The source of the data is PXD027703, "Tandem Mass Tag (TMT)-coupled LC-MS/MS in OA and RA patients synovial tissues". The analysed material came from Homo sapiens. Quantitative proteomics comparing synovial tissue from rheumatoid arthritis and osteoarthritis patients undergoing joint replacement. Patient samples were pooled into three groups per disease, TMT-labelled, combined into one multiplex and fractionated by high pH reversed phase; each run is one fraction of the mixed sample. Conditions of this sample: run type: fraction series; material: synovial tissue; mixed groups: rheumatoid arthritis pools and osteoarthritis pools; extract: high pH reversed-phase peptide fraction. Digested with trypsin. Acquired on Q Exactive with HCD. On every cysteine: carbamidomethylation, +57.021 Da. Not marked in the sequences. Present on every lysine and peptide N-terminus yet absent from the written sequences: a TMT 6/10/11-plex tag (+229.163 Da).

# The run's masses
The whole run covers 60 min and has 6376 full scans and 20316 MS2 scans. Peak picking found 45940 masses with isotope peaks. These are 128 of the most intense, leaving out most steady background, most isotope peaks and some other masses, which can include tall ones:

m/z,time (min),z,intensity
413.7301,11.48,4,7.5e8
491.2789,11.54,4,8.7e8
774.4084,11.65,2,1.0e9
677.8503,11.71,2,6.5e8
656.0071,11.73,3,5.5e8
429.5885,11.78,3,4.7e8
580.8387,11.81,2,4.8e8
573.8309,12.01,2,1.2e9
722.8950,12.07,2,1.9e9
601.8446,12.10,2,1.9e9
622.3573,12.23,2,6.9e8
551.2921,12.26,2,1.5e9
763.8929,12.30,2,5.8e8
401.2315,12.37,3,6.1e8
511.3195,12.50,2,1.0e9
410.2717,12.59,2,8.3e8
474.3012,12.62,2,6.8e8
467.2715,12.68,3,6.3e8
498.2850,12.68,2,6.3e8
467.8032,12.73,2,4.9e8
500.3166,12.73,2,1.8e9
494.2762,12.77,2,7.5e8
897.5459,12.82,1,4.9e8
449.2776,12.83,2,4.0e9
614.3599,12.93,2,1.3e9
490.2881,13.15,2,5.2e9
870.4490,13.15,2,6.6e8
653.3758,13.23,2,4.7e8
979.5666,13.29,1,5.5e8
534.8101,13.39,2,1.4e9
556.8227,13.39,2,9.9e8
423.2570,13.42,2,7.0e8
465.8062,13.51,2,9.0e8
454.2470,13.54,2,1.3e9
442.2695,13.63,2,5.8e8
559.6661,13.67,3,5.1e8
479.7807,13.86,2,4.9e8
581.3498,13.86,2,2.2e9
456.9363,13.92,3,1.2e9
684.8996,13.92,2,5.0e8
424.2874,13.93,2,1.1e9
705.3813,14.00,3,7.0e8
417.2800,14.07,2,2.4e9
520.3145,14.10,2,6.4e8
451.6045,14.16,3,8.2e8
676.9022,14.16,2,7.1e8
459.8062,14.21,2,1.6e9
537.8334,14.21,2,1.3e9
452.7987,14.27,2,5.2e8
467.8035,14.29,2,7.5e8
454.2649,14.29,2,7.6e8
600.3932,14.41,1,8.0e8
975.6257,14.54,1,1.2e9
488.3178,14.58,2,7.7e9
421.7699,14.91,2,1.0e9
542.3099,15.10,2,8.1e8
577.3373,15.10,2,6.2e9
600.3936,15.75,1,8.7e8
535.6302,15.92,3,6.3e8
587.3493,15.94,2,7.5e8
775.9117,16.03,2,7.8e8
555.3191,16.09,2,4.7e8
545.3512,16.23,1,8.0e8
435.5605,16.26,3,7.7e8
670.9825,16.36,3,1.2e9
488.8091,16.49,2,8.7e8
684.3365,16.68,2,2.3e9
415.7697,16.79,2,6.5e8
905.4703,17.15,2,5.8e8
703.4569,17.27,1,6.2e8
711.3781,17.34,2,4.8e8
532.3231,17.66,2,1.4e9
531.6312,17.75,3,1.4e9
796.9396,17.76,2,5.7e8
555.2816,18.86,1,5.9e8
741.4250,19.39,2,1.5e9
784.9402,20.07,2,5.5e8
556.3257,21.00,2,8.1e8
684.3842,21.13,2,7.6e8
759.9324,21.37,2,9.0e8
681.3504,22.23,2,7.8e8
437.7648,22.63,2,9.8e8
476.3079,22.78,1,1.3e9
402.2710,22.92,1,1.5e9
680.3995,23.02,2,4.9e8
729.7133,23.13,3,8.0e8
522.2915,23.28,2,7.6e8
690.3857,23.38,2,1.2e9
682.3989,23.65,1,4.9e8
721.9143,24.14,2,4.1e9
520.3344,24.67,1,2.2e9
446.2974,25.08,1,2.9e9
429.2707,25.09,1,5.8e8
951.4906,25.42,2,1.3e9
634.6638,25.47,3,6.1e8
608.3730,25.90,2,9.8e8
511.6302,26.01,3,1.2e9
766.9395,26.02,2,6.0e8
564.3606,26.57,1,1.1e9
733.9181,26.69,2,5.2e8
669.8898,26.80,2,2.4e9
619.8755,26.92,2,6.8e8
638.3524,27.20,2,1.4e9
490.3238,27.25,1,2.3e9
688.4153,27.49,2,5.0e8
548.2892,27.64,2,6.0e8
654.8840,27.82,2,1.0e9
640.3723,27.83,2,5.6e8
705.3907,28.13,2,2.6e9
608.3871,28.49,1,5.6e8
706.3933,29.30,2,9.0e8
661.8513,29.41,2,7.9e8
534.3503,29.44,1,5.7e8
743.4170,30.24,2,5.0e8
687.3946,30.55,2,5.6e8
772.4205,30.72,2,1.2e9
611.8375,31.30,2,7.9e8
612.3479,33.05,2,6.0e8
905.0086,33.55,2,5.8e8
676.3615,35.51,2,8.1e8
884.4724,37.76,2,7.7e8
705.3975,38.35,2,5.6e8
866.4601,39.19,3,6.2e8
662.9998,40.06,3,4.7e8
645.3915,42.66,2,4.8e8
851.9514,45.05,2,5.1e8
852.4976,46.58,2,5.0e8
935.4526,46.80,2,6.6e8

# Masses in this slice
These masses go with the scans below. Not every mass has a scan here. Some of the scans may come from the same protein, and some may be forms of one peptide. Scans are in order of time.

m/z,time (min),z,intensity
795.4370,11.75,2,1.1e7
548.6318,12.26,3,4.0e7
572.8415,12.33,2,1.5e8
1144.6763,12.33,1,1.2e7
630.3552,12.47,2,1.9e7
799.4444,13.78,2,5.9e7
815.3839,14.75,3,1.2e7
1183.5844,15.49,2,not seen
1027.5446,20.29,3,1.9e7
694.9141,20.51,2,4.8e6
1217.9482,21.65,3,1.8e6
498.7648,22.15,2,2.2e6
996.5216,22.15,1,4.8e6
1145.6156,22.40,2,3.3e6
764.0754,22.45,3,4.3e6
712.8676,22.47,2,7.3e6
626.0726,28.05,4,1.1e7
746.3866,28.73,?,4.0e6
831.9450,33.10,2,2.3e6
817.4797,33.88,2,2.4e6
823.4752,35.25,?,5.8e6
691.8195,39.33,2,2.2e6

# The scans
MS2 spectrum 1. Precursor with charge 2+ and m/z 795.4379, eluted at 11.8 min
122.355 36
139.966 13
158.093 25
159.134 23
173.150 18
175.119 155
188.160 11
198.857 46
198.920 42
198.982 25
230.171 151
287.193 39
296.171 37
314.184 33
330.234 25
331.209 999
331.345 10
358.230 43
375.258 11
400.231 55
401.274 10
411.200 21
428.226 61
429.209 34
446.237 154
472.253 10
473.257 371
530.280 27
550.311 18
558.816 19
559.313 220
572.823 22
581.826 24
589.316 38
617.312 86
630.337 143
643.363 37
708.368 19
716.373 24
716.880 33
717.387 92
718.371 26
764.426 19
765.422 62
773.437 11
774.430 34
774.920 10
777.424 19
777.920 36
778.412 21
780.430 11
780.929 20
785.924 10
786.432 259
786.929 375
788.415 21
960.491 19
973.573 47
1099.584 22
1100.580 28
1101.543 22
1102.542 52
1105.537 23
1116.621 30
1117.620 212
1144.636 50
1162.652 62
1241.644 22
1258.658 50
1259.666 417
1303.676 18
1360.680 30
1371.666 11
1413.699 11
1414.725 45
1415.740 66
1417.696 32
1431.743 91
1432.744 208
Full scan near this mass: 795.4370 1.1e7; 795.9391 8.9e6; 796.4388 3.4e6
Interpretation: GADGSP[+15.9949]GKDGVR
Conf.: fair
From: Collagen alpha-1(I) chain (COL1A1, P02452), if the peptide is right
Peaks accounted for:
- 158.093: y1-NH3
- 175.119: y1
- 230.171: tag ion
- 287.193: b1
- 314.184: y3-NH3
- 330.234: a2
- 331.209: y3
- 358.230: b2
- 428.226: y4-H2O
- 429.209: y4-NH3
- 446.237: y4
- 473.257: b3
- 530.280: b4
- 550.311: y9-H2O++
- 559.313: y9++
- 572.823: b8++
- 589.316: a5
- 617.312: b5
- 630.337: b9++
- 643.363: int(P[+15.9949]GKD)
- 786.432: prec-H2O++
- 786.929: prec-NH3++
- 973.573: y7
- 1117.620: y9
- 1144.636: b8
- 1259.666: b9
- 1303.676: y11

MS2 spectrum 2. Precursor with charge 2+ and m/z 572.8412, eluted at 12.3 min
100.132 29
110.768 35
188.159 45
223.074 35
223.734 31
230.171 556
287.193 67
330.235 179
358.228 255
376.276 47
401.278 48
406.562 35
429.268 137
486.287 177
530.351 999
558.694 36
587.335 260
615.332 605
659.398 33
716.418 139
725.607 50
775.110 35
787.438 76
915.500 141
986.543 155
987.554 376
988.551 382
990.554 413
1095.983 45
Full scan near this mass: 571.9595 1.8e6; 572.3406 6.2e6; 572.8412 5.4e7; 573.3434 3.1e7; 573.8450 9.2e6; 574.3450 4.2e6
Interpretation: GAAGEPGK
Conf.: firm
From: Collagen alpha-1(I) chain (COL1A1, P02452)
Peaks accounted for:
- 230.171: tag ion
- 287.193: b1
- 330.235: a2
- 358.228: b2
- 376.276: y1
- 429.268: b3
- 486.287: b4
- 530.351: y3
- 587.335: a5
- 615.332: b5
- 659.398: y4
- 716.418: y5

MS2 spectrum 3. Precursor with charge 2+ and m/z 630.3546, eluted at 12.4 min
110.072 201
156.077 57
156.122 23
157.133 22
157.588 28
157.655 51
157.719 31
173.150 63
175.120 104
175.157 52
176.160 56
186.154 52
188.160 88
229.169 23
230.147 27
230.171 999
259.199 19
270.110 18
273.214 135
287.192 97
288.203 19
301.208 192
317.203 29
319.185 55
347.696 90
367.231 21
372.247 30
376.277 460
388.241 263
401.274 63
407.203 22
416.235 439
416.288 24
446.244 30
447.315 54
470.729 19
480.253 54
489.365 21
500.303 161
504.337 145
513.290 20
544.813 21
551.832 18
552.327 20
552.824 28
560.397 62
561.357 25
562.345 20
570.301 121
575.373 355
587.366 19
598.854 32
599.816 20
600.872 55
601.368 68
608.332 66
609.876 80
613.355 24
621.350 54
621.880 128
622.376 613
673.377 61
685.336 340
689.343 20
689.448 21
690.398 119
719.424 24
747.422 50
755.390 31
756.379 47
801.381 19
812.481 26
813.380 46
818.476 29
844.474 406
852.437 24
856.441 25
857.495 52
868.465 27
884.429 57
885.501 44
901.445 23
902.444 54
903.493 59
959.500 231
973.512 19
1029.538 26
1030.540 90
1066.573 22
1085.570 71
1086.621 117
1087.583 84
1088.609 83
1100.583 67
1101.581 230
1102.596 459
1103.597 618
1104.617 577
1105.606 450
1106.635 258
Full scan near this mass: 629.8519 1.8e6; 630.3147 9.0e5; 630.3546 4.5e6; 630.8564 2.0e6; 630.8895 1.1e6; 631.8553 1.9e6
Interpretation: GEPGDAGAK
Conf.: firm
From: Collagen alpha-1(I) chain (COL1A1, P02452)
Peaks accounted for:
- 230.171: tag ion
- 259.199: a1
- 270.110: int(PGD)
- 287.192: b1
- 376.277: y1
- 388.241: a2
- 416.235: b2
- 447.315: y2
- 504.337: y3
- 513.290: b3
- 570.301: b4
- 575.373: y4
- 621.350: prec-H2O++
- 673.377: y5-NH3
- 685.336: b5
- 690.398: y5
- 747.422: y6
- 756.379: b6
- 844.474: y7
- 856.441: a8
- 884.429: b8
- 973.512: y8

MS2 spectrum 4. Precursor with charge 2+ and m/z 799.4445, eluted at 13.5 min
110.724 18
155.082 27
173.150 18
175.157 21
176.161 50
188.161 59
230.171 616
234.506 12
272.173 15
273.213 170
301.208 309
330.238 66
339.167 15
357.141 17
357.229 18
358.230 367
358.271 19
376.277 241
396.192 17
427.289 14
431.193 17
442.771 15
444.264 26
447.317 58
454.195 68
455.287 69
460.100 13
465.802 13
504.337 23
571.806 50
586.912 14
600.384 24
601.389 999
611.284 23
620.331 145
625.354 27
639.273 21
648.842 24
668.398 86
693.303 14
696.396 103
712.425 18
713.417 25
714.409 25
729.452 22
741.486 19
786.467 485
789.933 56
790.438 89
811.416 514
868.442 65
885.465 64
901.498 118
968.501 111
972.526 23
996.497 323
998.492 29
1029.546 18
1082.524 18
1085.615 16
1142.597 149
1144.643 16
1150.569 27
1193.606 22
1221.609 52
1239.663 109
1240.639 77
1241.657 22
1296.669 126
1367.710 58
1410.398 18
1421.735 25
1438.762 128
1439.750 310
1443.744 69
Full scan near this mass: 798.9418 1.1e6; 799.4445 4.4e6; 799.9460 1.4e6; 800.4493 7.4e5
Interpretation: AGNPGADGQPGAK
Conf.: good
From: Collagen alpha-1(I) chain (COL1A1, P02452)
Peaks accounted for:
- 155.082: int(PG)
- 230.171: tag ion
- 273.213: a1
- 301.208: b1
- 330.238: a2
- 358.230: b2
- 376.277: y1
- 447.317: y2
- 504.337: y3
- 601.389: y4
- 712.425: y5-NH3
- 729.452: y5
- 786.467: y6
- 790.438: prec-H2O++
- 901.498: y7
- 972.526: y8
- 1029.546: y9
- 1240.639: y11

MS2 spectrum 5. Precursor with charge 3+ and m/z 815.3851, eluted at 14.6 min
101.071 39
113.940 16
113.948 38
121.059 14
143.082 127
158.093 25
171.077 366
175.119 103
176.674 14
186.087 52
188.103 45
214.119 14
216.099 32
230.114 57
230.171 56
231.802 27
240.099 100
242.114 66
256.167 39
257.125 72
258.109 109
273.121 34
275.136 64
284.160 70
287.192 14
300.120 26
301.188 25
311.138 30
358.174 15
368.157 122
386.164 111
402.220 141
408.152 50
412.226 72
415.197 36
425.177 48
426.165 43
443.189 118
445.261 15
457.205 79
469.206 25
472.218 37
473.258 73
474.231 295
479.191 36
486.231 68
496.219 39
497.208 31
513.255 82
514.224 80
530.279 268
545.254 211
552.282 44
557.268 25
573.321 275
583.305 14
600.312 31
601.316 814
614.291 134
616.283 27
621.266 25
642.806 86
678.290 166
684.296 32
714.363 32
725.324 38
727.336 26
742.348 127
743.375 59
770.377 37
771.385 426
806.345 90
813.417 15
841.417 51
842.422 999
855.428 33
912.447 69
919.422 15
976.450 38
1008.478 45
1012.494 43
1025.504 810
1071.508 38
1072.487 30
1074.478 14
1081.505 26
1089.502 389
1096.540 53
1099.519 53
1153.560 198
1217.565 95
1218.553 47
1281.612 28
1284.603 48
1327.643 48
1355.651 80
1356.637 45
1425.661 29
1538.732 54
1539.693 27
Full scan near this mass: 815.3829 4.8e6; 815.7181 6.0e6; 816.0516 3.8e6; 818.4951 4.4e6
Interpretation: GDAGAP[+15.9949]GAP[+15.9949]GSQGAP[+15.9949]GLQGM[+15.9949]P[+15.9949]GER
Conf.: fair
From: Collagen alpha-1(I) chain (COL1A1, P02452), if the peptide is right
Peaks accounted for:
- 101.071: imm. Q
- 143.082: int(P[+15.9949]G-CO)
- 158.093: y1-NH3
- 171.077: int(P[+15.9949]G)
- 175.119: y1
- 186.087: int(QG)
- 188.103: int(SQ-CO)
- 216.099: int(SQ)
- 230.171: tag ion
- 240.099: int(P[+15.9949]GS-H2O)
- 242.114: int(GAP[+15.9949])
- 257.125: int(QGA)
- 258.109: int(P[+15.9949]GS)
- 273.121: int(GSQ)
- 284.160: int(P[+15.9949]GL)
- 287.192: b1
- 300.120: int(P[+15.9949]GE)
- 311.138: y5++
- 402.220: b2
- 443.189: int(P[+15.9949]GSQG)
- 445.261: a3
- 457.205: y4-NH3
- 473.258: b3
- 474.231: y4
- 513.255: y10-CH4SO++
- 514.224: int(P[+15.9949]GSQGA)
- 530.279: b4
- 545.254: y10++
- 557.268: y5-CH4SO
- 573.321: a5
- 583.305: b5-H2O
- 601.316: b5
- 614.291: y6-CH4SO
- 621.266: y5
- 678.290: y6
- 714.363: b6
- 742.348: y7-CH4SO
- 771.385: b7
- 806.345: y7
- 842.422: b8
- 855.428: y8-CH4SO
- 976.450: y9
- 1012.494: b10
- 1025.504: y10-CH4SO
- 1081.505: b11-H2O
- 1089.502: y10
- 1096.540: y11-CH4SO
- 1099.519: b11
- 1153.560: y12-CH4SO
- 1217.565: y12
- 1284.603: b13
- 1327.643: a14
- 1355.651: b14
- 1538.732: y16-CH4SO

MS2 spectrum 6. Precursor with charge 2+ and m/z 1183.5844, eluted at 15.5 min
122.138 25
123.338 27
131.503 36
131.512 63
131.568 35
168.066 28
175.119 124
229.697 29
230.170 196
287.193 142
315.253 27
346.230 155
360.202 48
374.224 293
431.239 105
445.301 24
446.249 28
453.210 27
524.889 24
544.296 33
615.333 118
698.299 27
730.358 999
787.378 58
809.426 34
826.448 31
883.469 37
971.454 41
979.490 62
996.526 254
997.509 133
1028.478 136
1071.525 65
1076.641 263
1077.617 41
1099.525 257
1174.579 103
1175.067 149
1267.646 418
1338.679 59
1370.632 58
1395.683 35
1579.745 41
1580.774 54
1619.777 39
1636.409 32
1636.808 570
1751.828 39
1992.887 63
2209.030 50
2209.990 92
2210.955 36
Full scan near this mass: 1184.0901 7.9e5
Interpretation: GSP[+15.9949]GADGP[+15.9949]AGAP[+15.9949]GTP[+15.9949]GPQGIAGQR
Conf.: fair
From: Collagen alpha-1(I) chain (COL1A1, P02452), if the peptide is right
Peaks accounted for:
- 175.119: y1
- 230.170: tag ion
- 287.193: b1
- 346.230: a2
- 360.202: y3
- 374.224: b2
- 431.239: y4
- 453.210: int(P[+15.9949]GPQG)
- 544.296: b4
- 615.333: b5
- 730.358: b6
- 787.378: b7
- 809.426: y8-NH3
- 826.448: y8
- 883.469: y9
- 971.454: b9
- 979.490: y10-NH3
- 996.526: y10
- 1028.478: b10
- 1071.525: a11
- 1099.525: b11
- 1174.579: prec-H2O++
- 1175.067: prec-NH3++
- 1267.646: y13
- 1338.679: y14
- 1370.632: b14
- 1395.683: y15
- 1619.777: b17-H2O
- 1636.808: y18
- 1751.828: y19

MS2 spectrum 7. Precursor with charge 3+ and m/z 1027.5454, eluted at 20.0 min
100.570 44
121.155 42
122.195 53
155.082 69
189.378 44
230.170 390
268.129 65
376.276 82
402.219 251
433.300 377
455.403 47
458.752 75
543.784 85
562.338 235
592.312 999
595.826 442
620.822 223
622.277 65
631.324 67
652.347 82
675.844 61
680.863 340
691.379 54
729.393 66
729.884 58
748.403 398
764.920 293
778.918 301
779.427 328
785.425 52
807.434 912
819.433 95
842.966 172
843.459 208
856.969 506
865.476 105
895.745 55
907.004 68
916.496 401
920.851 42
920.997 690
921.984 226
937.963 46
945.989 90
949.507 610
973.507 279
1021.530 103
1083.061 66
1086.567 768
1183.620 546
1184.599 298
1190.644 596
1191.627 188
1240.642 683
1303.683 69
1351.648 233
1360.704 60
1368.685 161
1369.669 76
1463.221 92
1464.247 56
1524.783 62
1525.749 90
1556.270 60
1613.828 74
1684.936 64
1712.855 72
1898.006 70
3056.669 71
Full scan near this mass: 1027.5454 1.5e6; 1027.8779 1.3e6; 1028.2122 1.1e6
Interpretation: no confident match

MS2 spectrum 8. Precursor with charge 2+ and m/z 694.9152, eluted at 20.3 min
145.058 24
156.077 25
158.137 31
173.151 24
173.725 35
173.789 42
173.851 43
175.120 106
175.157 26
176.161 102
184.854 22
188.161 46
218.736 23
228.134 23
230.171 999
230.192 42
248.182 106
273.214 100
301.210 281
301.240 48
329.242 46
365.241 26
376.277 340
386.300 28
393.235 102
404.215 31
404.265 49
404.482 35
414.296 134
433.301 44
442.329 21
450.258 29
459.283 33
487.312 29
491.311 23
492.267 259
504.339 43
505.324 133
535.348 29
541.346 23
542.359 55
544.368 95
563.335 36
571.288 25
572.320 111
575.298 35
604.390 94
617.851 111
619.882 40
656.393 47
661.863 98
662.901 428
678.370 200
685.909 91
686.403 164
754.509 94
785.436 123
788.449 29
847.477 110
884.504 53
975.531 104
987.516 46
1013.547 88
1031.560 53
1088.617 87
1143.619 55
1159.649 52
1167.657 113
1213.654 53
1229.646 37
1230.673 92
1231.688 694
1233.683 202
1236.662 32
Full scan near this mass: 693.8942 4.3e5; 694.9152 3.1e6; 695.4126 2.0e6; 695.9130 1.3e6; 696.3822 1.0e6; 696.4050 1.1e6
Interpretation: AIQNEVEK
Conf.: firm
From: Alpha-actinin-2 (ACTN2, P35609)
Peaks accounted for:
- 230.171: tag ion
- 273.214: a1
- 301.210: b1
- 376.277: y1
- 386.300: a2
- 414.296: b2
- 487.312: y2-H2O
- 505.324: y2
- 542.359: b3
- 604.390: y3
- 656.393: b4
- 685.909: prec-H2O++
- 686.403: prec-NH3++
- 785.436: b5
- 847.477: y5
- 884.504: b6
- 975.531: y6
- 1013.547: b7
- 1088.617: y7

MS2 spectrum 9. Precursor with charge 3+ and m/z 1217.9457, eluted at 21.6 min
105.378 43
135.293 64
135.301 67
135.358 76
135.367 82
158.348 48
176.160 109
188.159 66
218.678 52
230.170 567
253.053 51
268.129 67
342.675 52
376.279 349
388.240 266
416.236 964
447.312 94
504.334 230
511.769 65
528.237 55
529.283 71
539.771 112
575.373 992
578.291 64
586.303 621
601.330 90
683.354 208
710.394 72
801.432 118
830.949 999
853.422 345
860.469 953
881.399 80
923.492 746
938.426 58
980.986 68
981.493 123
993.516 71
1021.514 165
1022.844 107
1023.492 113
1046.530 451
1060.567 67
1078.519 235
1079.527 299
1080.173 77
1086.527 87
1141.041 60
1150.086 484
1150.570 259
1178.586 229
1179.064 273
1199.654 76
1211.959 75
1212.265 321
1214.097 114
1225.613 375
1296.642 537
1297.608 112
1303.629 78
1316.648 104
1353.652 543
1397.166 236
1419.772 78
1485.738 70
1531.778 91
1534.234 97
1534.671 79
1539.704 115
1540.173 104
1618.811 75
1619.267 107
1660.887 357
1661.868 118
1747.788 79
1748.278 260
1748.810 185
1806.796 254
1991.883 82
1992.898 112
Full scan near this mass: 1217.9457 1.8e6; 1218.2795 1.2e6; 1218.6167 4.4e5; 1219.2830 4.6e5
Against scan 3, this peptide measures about 2392.12 Da heavier. Recurring here: scan 3's b2, y1, y2, y3 and y4.
Interpretation: GEP[+15.9949]GPP[+15.9949]GPAGFAGP[+15.9949]P[+15.9949]GADGQP[+15.9949]GAKGEP[+15.9949]GDAGAK
Conf.: fair
From: Collagen alpha-1(I) chain (COL1A1, P02452), if the peptide is right
Peaks accounted for:
- 230.170: tag ion
- 268.129: int(P[+15.9949]GP)
- 376.279: y1
- 388.240: a2
- 416.236: b2
- 447.312: y2
- 504.334: y3
- 529.283: b3
- 575.373: y4
- 586.303: b4
- 683.354: b5
- 853.422: b7
- 860.469: y7
- 993.516: a9
- 1021.514: b9
- 1046.530: y9
- 1078.519: b10
- 1079.527: y31+++
- 1150.086: y20++
- 1178.586: y21++
- 1211.959: prec-H2O+++
- 1212.265: prec-NH3+++
- 1214.097: y22++
- 1225.613: b11
- 1296.642: b12
- 1303.629: b24++
- 1353.652: b13
- 1618.811: y31++

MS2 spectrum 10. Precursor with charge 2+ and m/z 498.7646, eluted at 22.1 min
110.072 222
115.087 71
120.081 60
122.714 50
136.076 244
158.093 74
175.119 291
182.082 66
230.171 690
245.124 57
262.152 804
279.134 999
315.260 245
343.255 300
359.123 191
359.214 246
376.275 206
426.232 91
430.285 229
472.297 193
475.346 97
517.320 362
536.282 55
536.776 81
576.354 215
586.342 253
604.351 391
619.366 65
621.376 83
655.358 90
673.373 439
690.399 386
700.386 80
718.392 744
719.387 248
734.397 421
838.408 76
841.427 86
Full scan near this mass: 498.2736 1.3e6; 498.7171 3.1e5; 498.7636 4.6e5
Interpretation: ISSSNPY
Conf.: firm
From: Alpha-actinin-2 (ACTN2, P35609)
Peaks accounted for:
- 136.076: imm. Y
- 182.082: y1
- 230.171: tag ion
- 279.134: y2
- 315.260: a1
- 343.255: b1
- 430.285: b2
- 517.320: b3
- 576.354: a4
- 586.342: b4-H2O
- 604.351: b4
- 690.399: a5
- 700.386: b5-H2O
- 718.392: b5

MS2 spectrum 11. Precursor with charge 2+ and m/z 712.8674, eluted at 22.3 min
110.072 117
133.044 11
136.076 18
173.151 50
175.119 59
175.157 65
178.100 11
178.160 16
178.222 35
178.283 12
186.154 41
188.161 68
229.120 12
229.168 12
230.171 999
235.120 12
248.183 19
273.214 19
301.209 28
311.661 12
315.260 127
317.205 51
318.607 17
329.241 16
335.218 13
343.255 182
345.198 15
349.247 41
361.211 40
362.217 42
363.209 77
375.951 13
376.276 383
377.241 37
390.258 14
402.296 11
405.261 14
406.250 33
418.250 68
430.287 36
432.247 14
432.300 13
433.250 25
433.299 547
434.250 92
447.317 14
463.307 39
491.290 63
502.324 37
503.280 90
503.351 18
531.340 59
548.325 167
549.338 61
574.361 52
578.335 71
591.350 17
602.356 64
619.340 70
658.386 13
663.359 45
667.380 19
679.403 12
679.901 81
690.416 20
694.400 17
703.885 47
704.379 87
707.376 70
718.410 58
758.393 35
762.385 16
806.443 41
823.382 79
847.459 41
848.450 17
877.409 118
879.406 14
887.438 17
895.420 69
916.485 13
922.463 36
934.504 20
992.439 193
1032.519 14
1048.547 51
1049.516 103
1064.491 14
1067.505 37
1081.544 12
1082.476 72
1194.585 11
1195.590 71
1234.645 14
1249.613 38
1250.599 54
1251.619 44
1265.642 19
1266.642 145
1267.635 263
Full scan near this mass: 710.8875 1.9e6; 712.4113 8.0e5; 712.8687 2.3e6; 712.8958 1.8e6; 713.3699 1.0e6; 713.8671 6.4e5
Interpretation: ICVCDN[+0.9840]GK
Conf.: firm
From: Collagen alpha-1(I) chain (COL1A1, P02452)
Peaks accounted for:
- 133.044: imm. C(cam)
- 230.171: tag ion
- 315.260: a1
- 343.255: b1
- 376.276: y1
- 433.299: y2
- 503.280: b2
- 548.325: y3
- 574.361: a3
- 602.356: b3
- 663.359: y4
- 762.385: b4
- 823.382: y5
- 877.409: b5
- 922.463: y6
- 992.439: b6
- 1082.476: y7

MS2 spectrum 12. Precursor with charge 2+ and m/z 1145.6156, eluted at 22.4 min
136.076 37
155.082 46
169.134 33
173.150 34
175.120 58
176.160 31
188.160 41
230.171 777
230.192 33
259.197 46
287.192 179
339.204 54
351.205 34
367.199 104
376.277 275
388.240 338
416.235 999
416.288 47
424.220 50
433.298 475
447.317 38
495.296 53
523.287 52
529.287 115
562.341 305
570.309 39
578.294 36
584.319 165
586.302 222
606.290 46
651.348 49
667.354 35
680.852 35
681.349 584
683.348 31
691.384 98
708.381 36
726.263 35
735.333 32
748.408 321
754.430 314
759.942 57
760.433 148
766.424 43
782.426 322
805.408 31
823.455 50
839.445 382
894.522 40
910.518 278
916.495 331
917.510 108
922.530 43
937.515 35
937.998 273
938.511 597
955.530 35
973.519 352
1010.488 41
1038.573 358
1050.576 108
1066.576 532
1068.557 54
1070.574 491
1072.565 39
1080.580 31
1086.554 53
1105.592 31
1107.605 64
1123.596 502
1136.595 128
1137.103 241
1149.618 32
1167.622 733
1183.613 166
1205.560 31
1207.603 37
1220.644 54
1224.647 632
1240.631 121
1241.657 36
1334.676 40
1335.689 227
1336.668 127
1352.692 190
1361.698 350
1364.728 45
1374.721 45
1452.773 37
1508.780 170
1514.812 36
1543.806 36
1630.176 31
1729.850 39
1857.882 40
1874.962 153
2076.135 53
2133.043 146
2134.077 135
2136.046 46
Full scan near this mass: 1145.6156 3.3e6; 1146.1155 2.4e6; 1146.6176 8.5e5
Interpretation: GEP[+15.9949]GPVGVQGPPGPAGEEGK
Conf.: good
From: Collagen alpha-1(I) chain (COL1A1, P02452)
Peaks accounted for:
- 155.082: int(GP)
- 230.171: tag ion
- 259.197: a1
- 287.192: b1
- 367.199: int(P[+15.9949]GPV)
- 376.277: y1
- 388.240: a2
- 416.235: b2
- 424.220: int(P[+15.9949]GPVG)
- 433.298: y2
- 523.287: int(P[+15.9949]GPVGV)
- 529.287: b3
- 562.341: y3
- 584.319: y10++
- 586.302: b4
- 683.348: b5
- 691.384: y4
- 748.408: y5
- 754.430: a6
- 782.426: b6
- 839.445: b7
- 910.518: a8
- 916.495: y7
- 937.998: y18++
- 938.511: b8
- 973.519: y8
- 1038.573: a9
- 1066.576: b9
- 1070.574: y9
- 1105.592: b10-H2O
- 1123.596: b10
- 1136.595: prec-H2O++
- 1137.103: prec-NH3++
- 1149.618: y10-H2O
- 1167.622: y10
- 1207.603: y11-NH3
- 1220.644: b11
- 1224.647: y11
- 1334.676: y12-H2O
- 1335.689: y12-NH3
- 1352.692: y12
- 1374.721: b13
- 1508.780: y14
- 1874.962: y18

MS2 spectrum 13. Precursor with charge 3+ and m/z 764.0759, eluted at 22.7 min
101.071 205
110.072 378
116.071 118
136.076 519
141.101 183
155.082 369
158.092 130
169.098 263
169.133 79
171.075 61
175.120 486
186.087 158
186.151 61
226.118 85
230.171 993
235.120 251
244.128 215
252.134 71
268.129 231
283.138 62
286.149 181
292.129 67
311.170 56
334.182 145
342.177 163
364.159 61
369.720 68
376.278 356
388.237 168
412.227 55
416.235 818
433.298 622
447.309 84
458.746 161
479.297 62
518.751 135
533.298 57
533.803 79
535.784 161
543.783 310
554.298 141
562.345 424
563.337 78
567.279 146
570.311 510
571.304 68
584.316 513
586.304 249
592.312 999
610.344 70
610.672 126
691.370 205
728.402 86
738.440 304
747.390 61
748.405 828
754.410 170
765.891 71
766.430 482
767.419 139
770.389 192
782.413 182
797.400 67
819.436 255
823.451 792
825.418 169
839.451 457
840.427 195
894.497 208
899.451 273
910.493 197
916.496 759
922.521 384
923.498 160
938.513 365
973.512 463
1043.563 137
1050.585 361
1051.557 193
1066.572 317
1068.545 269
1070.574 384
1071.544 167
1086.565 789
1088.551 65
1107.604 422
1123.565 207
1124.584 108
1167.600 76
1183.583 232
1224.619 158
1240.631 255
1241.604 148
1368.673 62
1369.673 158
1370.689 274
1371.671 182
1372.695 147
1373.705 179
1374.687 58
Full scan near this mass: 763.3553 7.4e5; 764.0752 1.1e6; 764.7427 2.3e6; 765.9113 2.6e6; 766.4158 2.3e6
The same neutral mass as scan 12, in a different charge state and at about the same time. A modification may sit on another residue here, which would move the fragments between the two sites. The peaks in common include scan 12's b2, y1, y2, y3, y4, y5, y7 and y8.
Interpretation: GEPGPVGVQGPP[+15.9949]GPAGEEGK
Conf.: fair
From: Collagen alpha-1(I) chain (COL1A1, P02452), if the peptide is right
Peaks accounted for:
- 101.071: imm. Q
- 141.101: int(PA-CO)
- 155.082: int(PG)
- 158.092: int(QG-CO)
- 169.098: int(PA)
- 171.075: int(P[+15.9949]G)
- 186.087: int(QG)
- 226.118: int(GPA)
- 230.171: tag ion
- 252.134: int(PGP)
- 268.129: int(GPP[+15.9949])
- 283.138: int(QGP)
- 311.170: int(GPVG)
- 342.177: int(GVQG)
- 376.278: y1
- 388.237: a2
- 416.235: b2
- 433.298: y2
- 458.746: y7++
- 543.783: y9++
- 562.345: y3
- 570.311: b4
- 592.312: y10++
- 691.370: y4
- 738.440: a6
- 748.405: y5
- 766.430: b6
- 819.436: y6
- 823.451: b7
- 899.451: y7-NH3
- 916.496: y7
- 922.521: b8
- 973.512: y8
- 1050.585: b9
- 1068.545: y9-H2O
- 1086.565: y9
- 1107.604: b10
- 1240.631: y11
- 1368.673: y12

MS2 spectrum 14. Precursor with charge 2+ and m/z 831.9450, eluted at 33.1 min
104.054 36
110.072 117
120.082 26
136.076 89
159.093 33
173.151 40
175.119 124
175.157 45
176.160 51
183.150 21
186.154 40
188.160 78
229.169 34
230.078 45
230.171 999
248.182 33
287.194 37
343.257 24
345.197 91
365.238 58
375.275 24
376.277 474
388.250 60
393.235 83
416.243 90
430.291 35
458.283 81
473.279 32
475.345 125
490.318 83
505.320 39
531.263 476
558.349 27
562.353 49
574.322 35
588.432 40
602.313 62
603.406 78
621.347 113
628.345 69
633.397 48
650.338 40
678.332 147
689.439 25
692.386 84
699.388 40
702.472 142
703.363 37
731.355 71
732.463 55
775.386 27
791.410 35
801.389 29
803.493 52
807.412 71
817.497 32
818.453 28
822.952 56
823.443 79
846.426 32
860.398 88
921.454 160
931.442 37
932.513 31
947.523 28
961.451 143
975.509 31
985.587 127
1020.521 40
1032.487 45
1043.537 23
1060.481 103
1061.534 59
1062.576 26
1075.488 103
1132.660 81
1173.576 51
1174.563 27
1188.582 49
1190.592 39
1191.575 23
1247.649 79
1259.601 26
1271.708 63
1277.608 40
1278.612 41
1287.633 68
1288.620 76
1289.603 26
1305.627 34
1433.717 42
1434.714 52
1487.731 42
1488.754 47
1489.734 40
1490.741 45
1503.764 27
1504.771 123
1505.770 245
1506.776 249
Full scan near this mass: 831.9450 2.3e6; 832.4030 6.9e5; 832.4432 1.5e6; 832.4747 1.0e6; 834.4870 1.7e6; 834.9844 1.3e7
Interpretation: WGEEEAELNK
Conf.: firm
From: Cysteine--tRNA ligase, cytoplasmic (CARS1, P49589)
Peaks accounted for:
- 159.093: imm. W
- 230.171: tag ion
- 376.277: y1
- 388.250: a1
- 393.235: y5-H2O++
- 416.243: b1
- 473.279: b2
- 490.318: y2
- 574.322: a3
- 602.313: b3
- 603.406: y3
- 703.363: a4
- 731.355: b4
- 803.493: y5
- 823.443: prec-NH3++
- 860.398: b5
- 931.442: b6
- 932.513: y6
- 1032.487: a7
- 1043.537: y7-H2O
- 1060.481: b7
- 1173.576: b8
- 1190.592: y8
- 1247.649: y9

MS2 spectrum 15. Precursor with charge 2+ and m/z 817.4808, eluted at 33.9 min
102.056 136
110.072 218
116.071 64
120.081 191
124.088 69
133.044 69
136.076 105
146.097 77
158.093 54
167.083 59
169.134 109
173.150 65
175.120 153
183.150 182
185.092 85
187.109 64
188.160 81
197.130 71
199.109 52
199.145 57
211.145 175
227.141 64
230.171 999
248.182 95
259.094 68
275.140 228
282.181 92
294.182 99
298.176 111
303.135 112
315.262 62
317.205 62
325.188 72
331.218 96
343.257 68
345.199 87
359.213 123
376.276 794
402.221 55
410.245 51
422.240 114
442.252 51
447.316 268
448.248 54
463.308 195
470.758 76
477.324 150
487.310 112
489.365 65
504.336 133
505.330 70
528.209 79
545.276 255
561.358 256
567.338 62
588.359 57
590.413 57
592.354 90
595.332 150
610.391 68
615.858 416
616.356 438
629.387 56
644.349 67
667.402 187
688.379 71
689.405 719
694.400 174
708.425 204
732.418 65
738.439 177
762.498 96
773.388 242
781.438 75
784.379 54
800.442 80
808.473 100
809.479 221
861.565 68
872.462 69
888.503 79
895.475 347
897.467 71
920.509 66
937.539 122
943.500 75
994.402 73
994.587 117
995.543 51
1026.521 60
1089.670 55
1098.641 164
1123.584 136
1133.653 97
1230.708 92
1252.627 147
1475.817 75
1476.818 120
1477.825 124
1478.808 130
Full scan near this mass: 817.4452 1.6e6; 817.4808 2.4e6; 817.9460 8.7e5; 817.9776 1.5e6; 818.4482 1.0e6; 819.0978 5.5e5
Interpretation: EADLDVATITK
Conf.: good
From: Nuclear pore complex protein Nup107 (NUP107, P57740)
Peaks accounted for:
- 102.056: imm. E
- 230.171: tag ion
- 331.218: a1
- 359.213: b1
- 376.276: y1
- 477.324: y2
- 545.276: b3
- 590.413: y3
- 762.498: y5
- 773.388: b5
- 808.473: prec-H2O++
- 861.565: y6
- 872.462: b6
- 943.500: b7
- 1026.521: b8-H2O
- 1089.670: y8

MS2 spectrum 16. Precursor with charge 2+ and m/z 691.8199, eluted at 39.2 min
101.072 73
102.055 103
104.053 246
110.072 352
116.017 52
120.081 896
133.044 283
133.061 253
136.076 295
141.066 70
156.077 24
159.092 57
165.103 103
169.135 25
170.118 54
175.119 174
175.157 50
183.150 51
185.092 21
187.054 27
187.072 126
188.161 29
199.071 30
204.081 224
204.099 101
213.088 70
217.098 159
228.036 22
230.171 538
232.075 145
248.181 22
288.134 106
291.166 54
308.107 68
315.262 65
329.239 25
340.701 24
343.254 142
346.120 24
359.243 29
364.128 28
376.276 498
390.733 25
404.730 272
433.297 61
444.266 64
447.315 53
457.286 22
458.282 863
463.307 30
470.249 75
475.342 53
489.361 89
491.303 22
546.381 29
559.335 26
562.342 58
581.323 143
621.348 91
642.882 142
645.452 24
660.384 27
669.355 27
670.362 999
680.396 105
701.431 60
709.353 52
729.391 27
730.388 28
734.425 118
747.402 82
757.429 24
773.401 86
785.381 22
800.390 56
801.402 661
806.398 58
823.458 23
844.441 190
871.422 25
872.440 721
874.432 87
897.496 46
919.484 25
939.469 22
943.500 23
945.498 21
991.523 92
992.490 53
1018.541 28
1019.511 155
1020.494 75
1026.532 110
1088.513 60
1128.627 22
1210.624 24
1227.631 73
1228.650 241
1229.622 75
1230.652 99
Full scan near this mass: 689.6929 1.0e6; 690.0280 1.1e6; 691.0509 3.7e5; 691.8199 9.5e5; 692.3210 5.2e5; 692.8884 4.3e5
Interpretation: LDPDMAFCAN
Conf.: firm
From: Procollagen-lysine,2-oxoglutarate 5-dioxygenase 1 (PLOD1, Q02809)
Peaks accounted for:
- 104.053: imm. M
- 120.081: imm. F
- 133.044: imm. C(cam)
- 133.061: y1
- 185.092: int(DP-CO)
- 187.072: y2-NH3
- 204.081: int(CA-CO)
- 204.099: y2
- 213.088: int(DP)
- 230.171: tag ion
- 232.075: int(CA)
- 308.107: int(FC)
- 315.262: a1
- 343.254: b1
- 346.120: y3-H2O
- 364.128: y3
- 458.282: b2
- 670.362: b4
- 801.402: b5
- 844.441: a6
- 872.440: b6
- 1019.511: b7

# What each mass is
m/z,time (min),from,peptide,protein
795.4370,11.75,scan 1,GADGSP[+15.9949]GKDGVR (uncertain),"COL1A1, if the peptide is right"
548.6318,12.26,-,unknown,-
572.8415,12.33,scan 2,GAAGEPGK,COL1A1
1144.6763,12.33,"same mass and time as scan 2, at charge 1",GAAGEPGK,COL1A1
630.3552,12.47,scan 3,GEPGDAGAK,COL1A1
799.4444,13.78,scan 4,AGNPGADGQPGAK,COL1A1
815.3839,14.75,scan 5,GDAGAP[+15.9949]GAP[+15.9949]GSQGAP[+15.9949]GLQGM[+15.9949]P[+15.9949]GER (uncertain),"COL1A1, if the peptide is right"
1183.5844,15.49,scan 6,GSP[+15.9949]GADGP[+15.9949]AGAP[+15.9949]GTP[+15.9949]GPQGIAGQR (uncertain),"COL1A1, if the peptide is right"
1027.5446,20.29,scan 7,unknown,-
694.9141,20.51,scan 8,AIQNEVEK,ACTN2
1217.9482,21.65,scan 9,GEP[+15.9949]GPP[+15.9949]GPAGFAGP[+15.9949]P[+15.9949]GADGQP[+15.9949]GAKGEP[+15.9949]GDAGAK (uncertain),"COL1A1, if the peptide is right"
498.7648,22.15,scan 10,ISSSNPY,ACTN2
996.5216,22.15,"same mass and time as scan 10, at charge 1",ISSSNPY,ACTN2
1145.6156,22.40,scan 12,GEP[+15.9949]GPVGVQGPPGPAGEEGK,COL1A1
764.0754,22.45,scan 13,GEPGPVGVQGPP[+15.9949]GPAGEEGK (uncertain),"COL1A1, if the peptide is right"
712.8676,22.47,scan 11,ICVCDN[+0.9840]GK,COL1A1
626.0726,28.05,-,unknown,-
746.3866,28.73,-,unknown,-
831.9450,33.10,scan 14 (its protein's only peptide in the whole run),WGEEEAELNK,CARS1 (rests on one peptide)
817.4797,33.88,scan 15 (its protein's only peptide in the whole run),EADLDVATITK,NUP107 (rests on one peptide)
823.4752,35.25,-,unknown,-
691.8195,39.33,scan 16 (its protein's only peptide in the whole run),LDPDMAFCAN,PLOD1 (rests on one peptide)

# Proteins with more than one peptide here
- Scans 2, 3, 4, 11 and 12: 5 peptides of Collagen alpha-1(I) chain (COL1A1, P02452). These scans cover residues 60-67, 385-397, 449-468, 587-594 and 827-835 of its 1464 residues. Scans 1, 5, 6, 9 and 13 may belong here too.
- Scans 8 and 10: 2 peptides of Alpha-actinin-2 (ACTN2, P35609). These scans cover residues 577-584 and 593-599 of its 894 residues.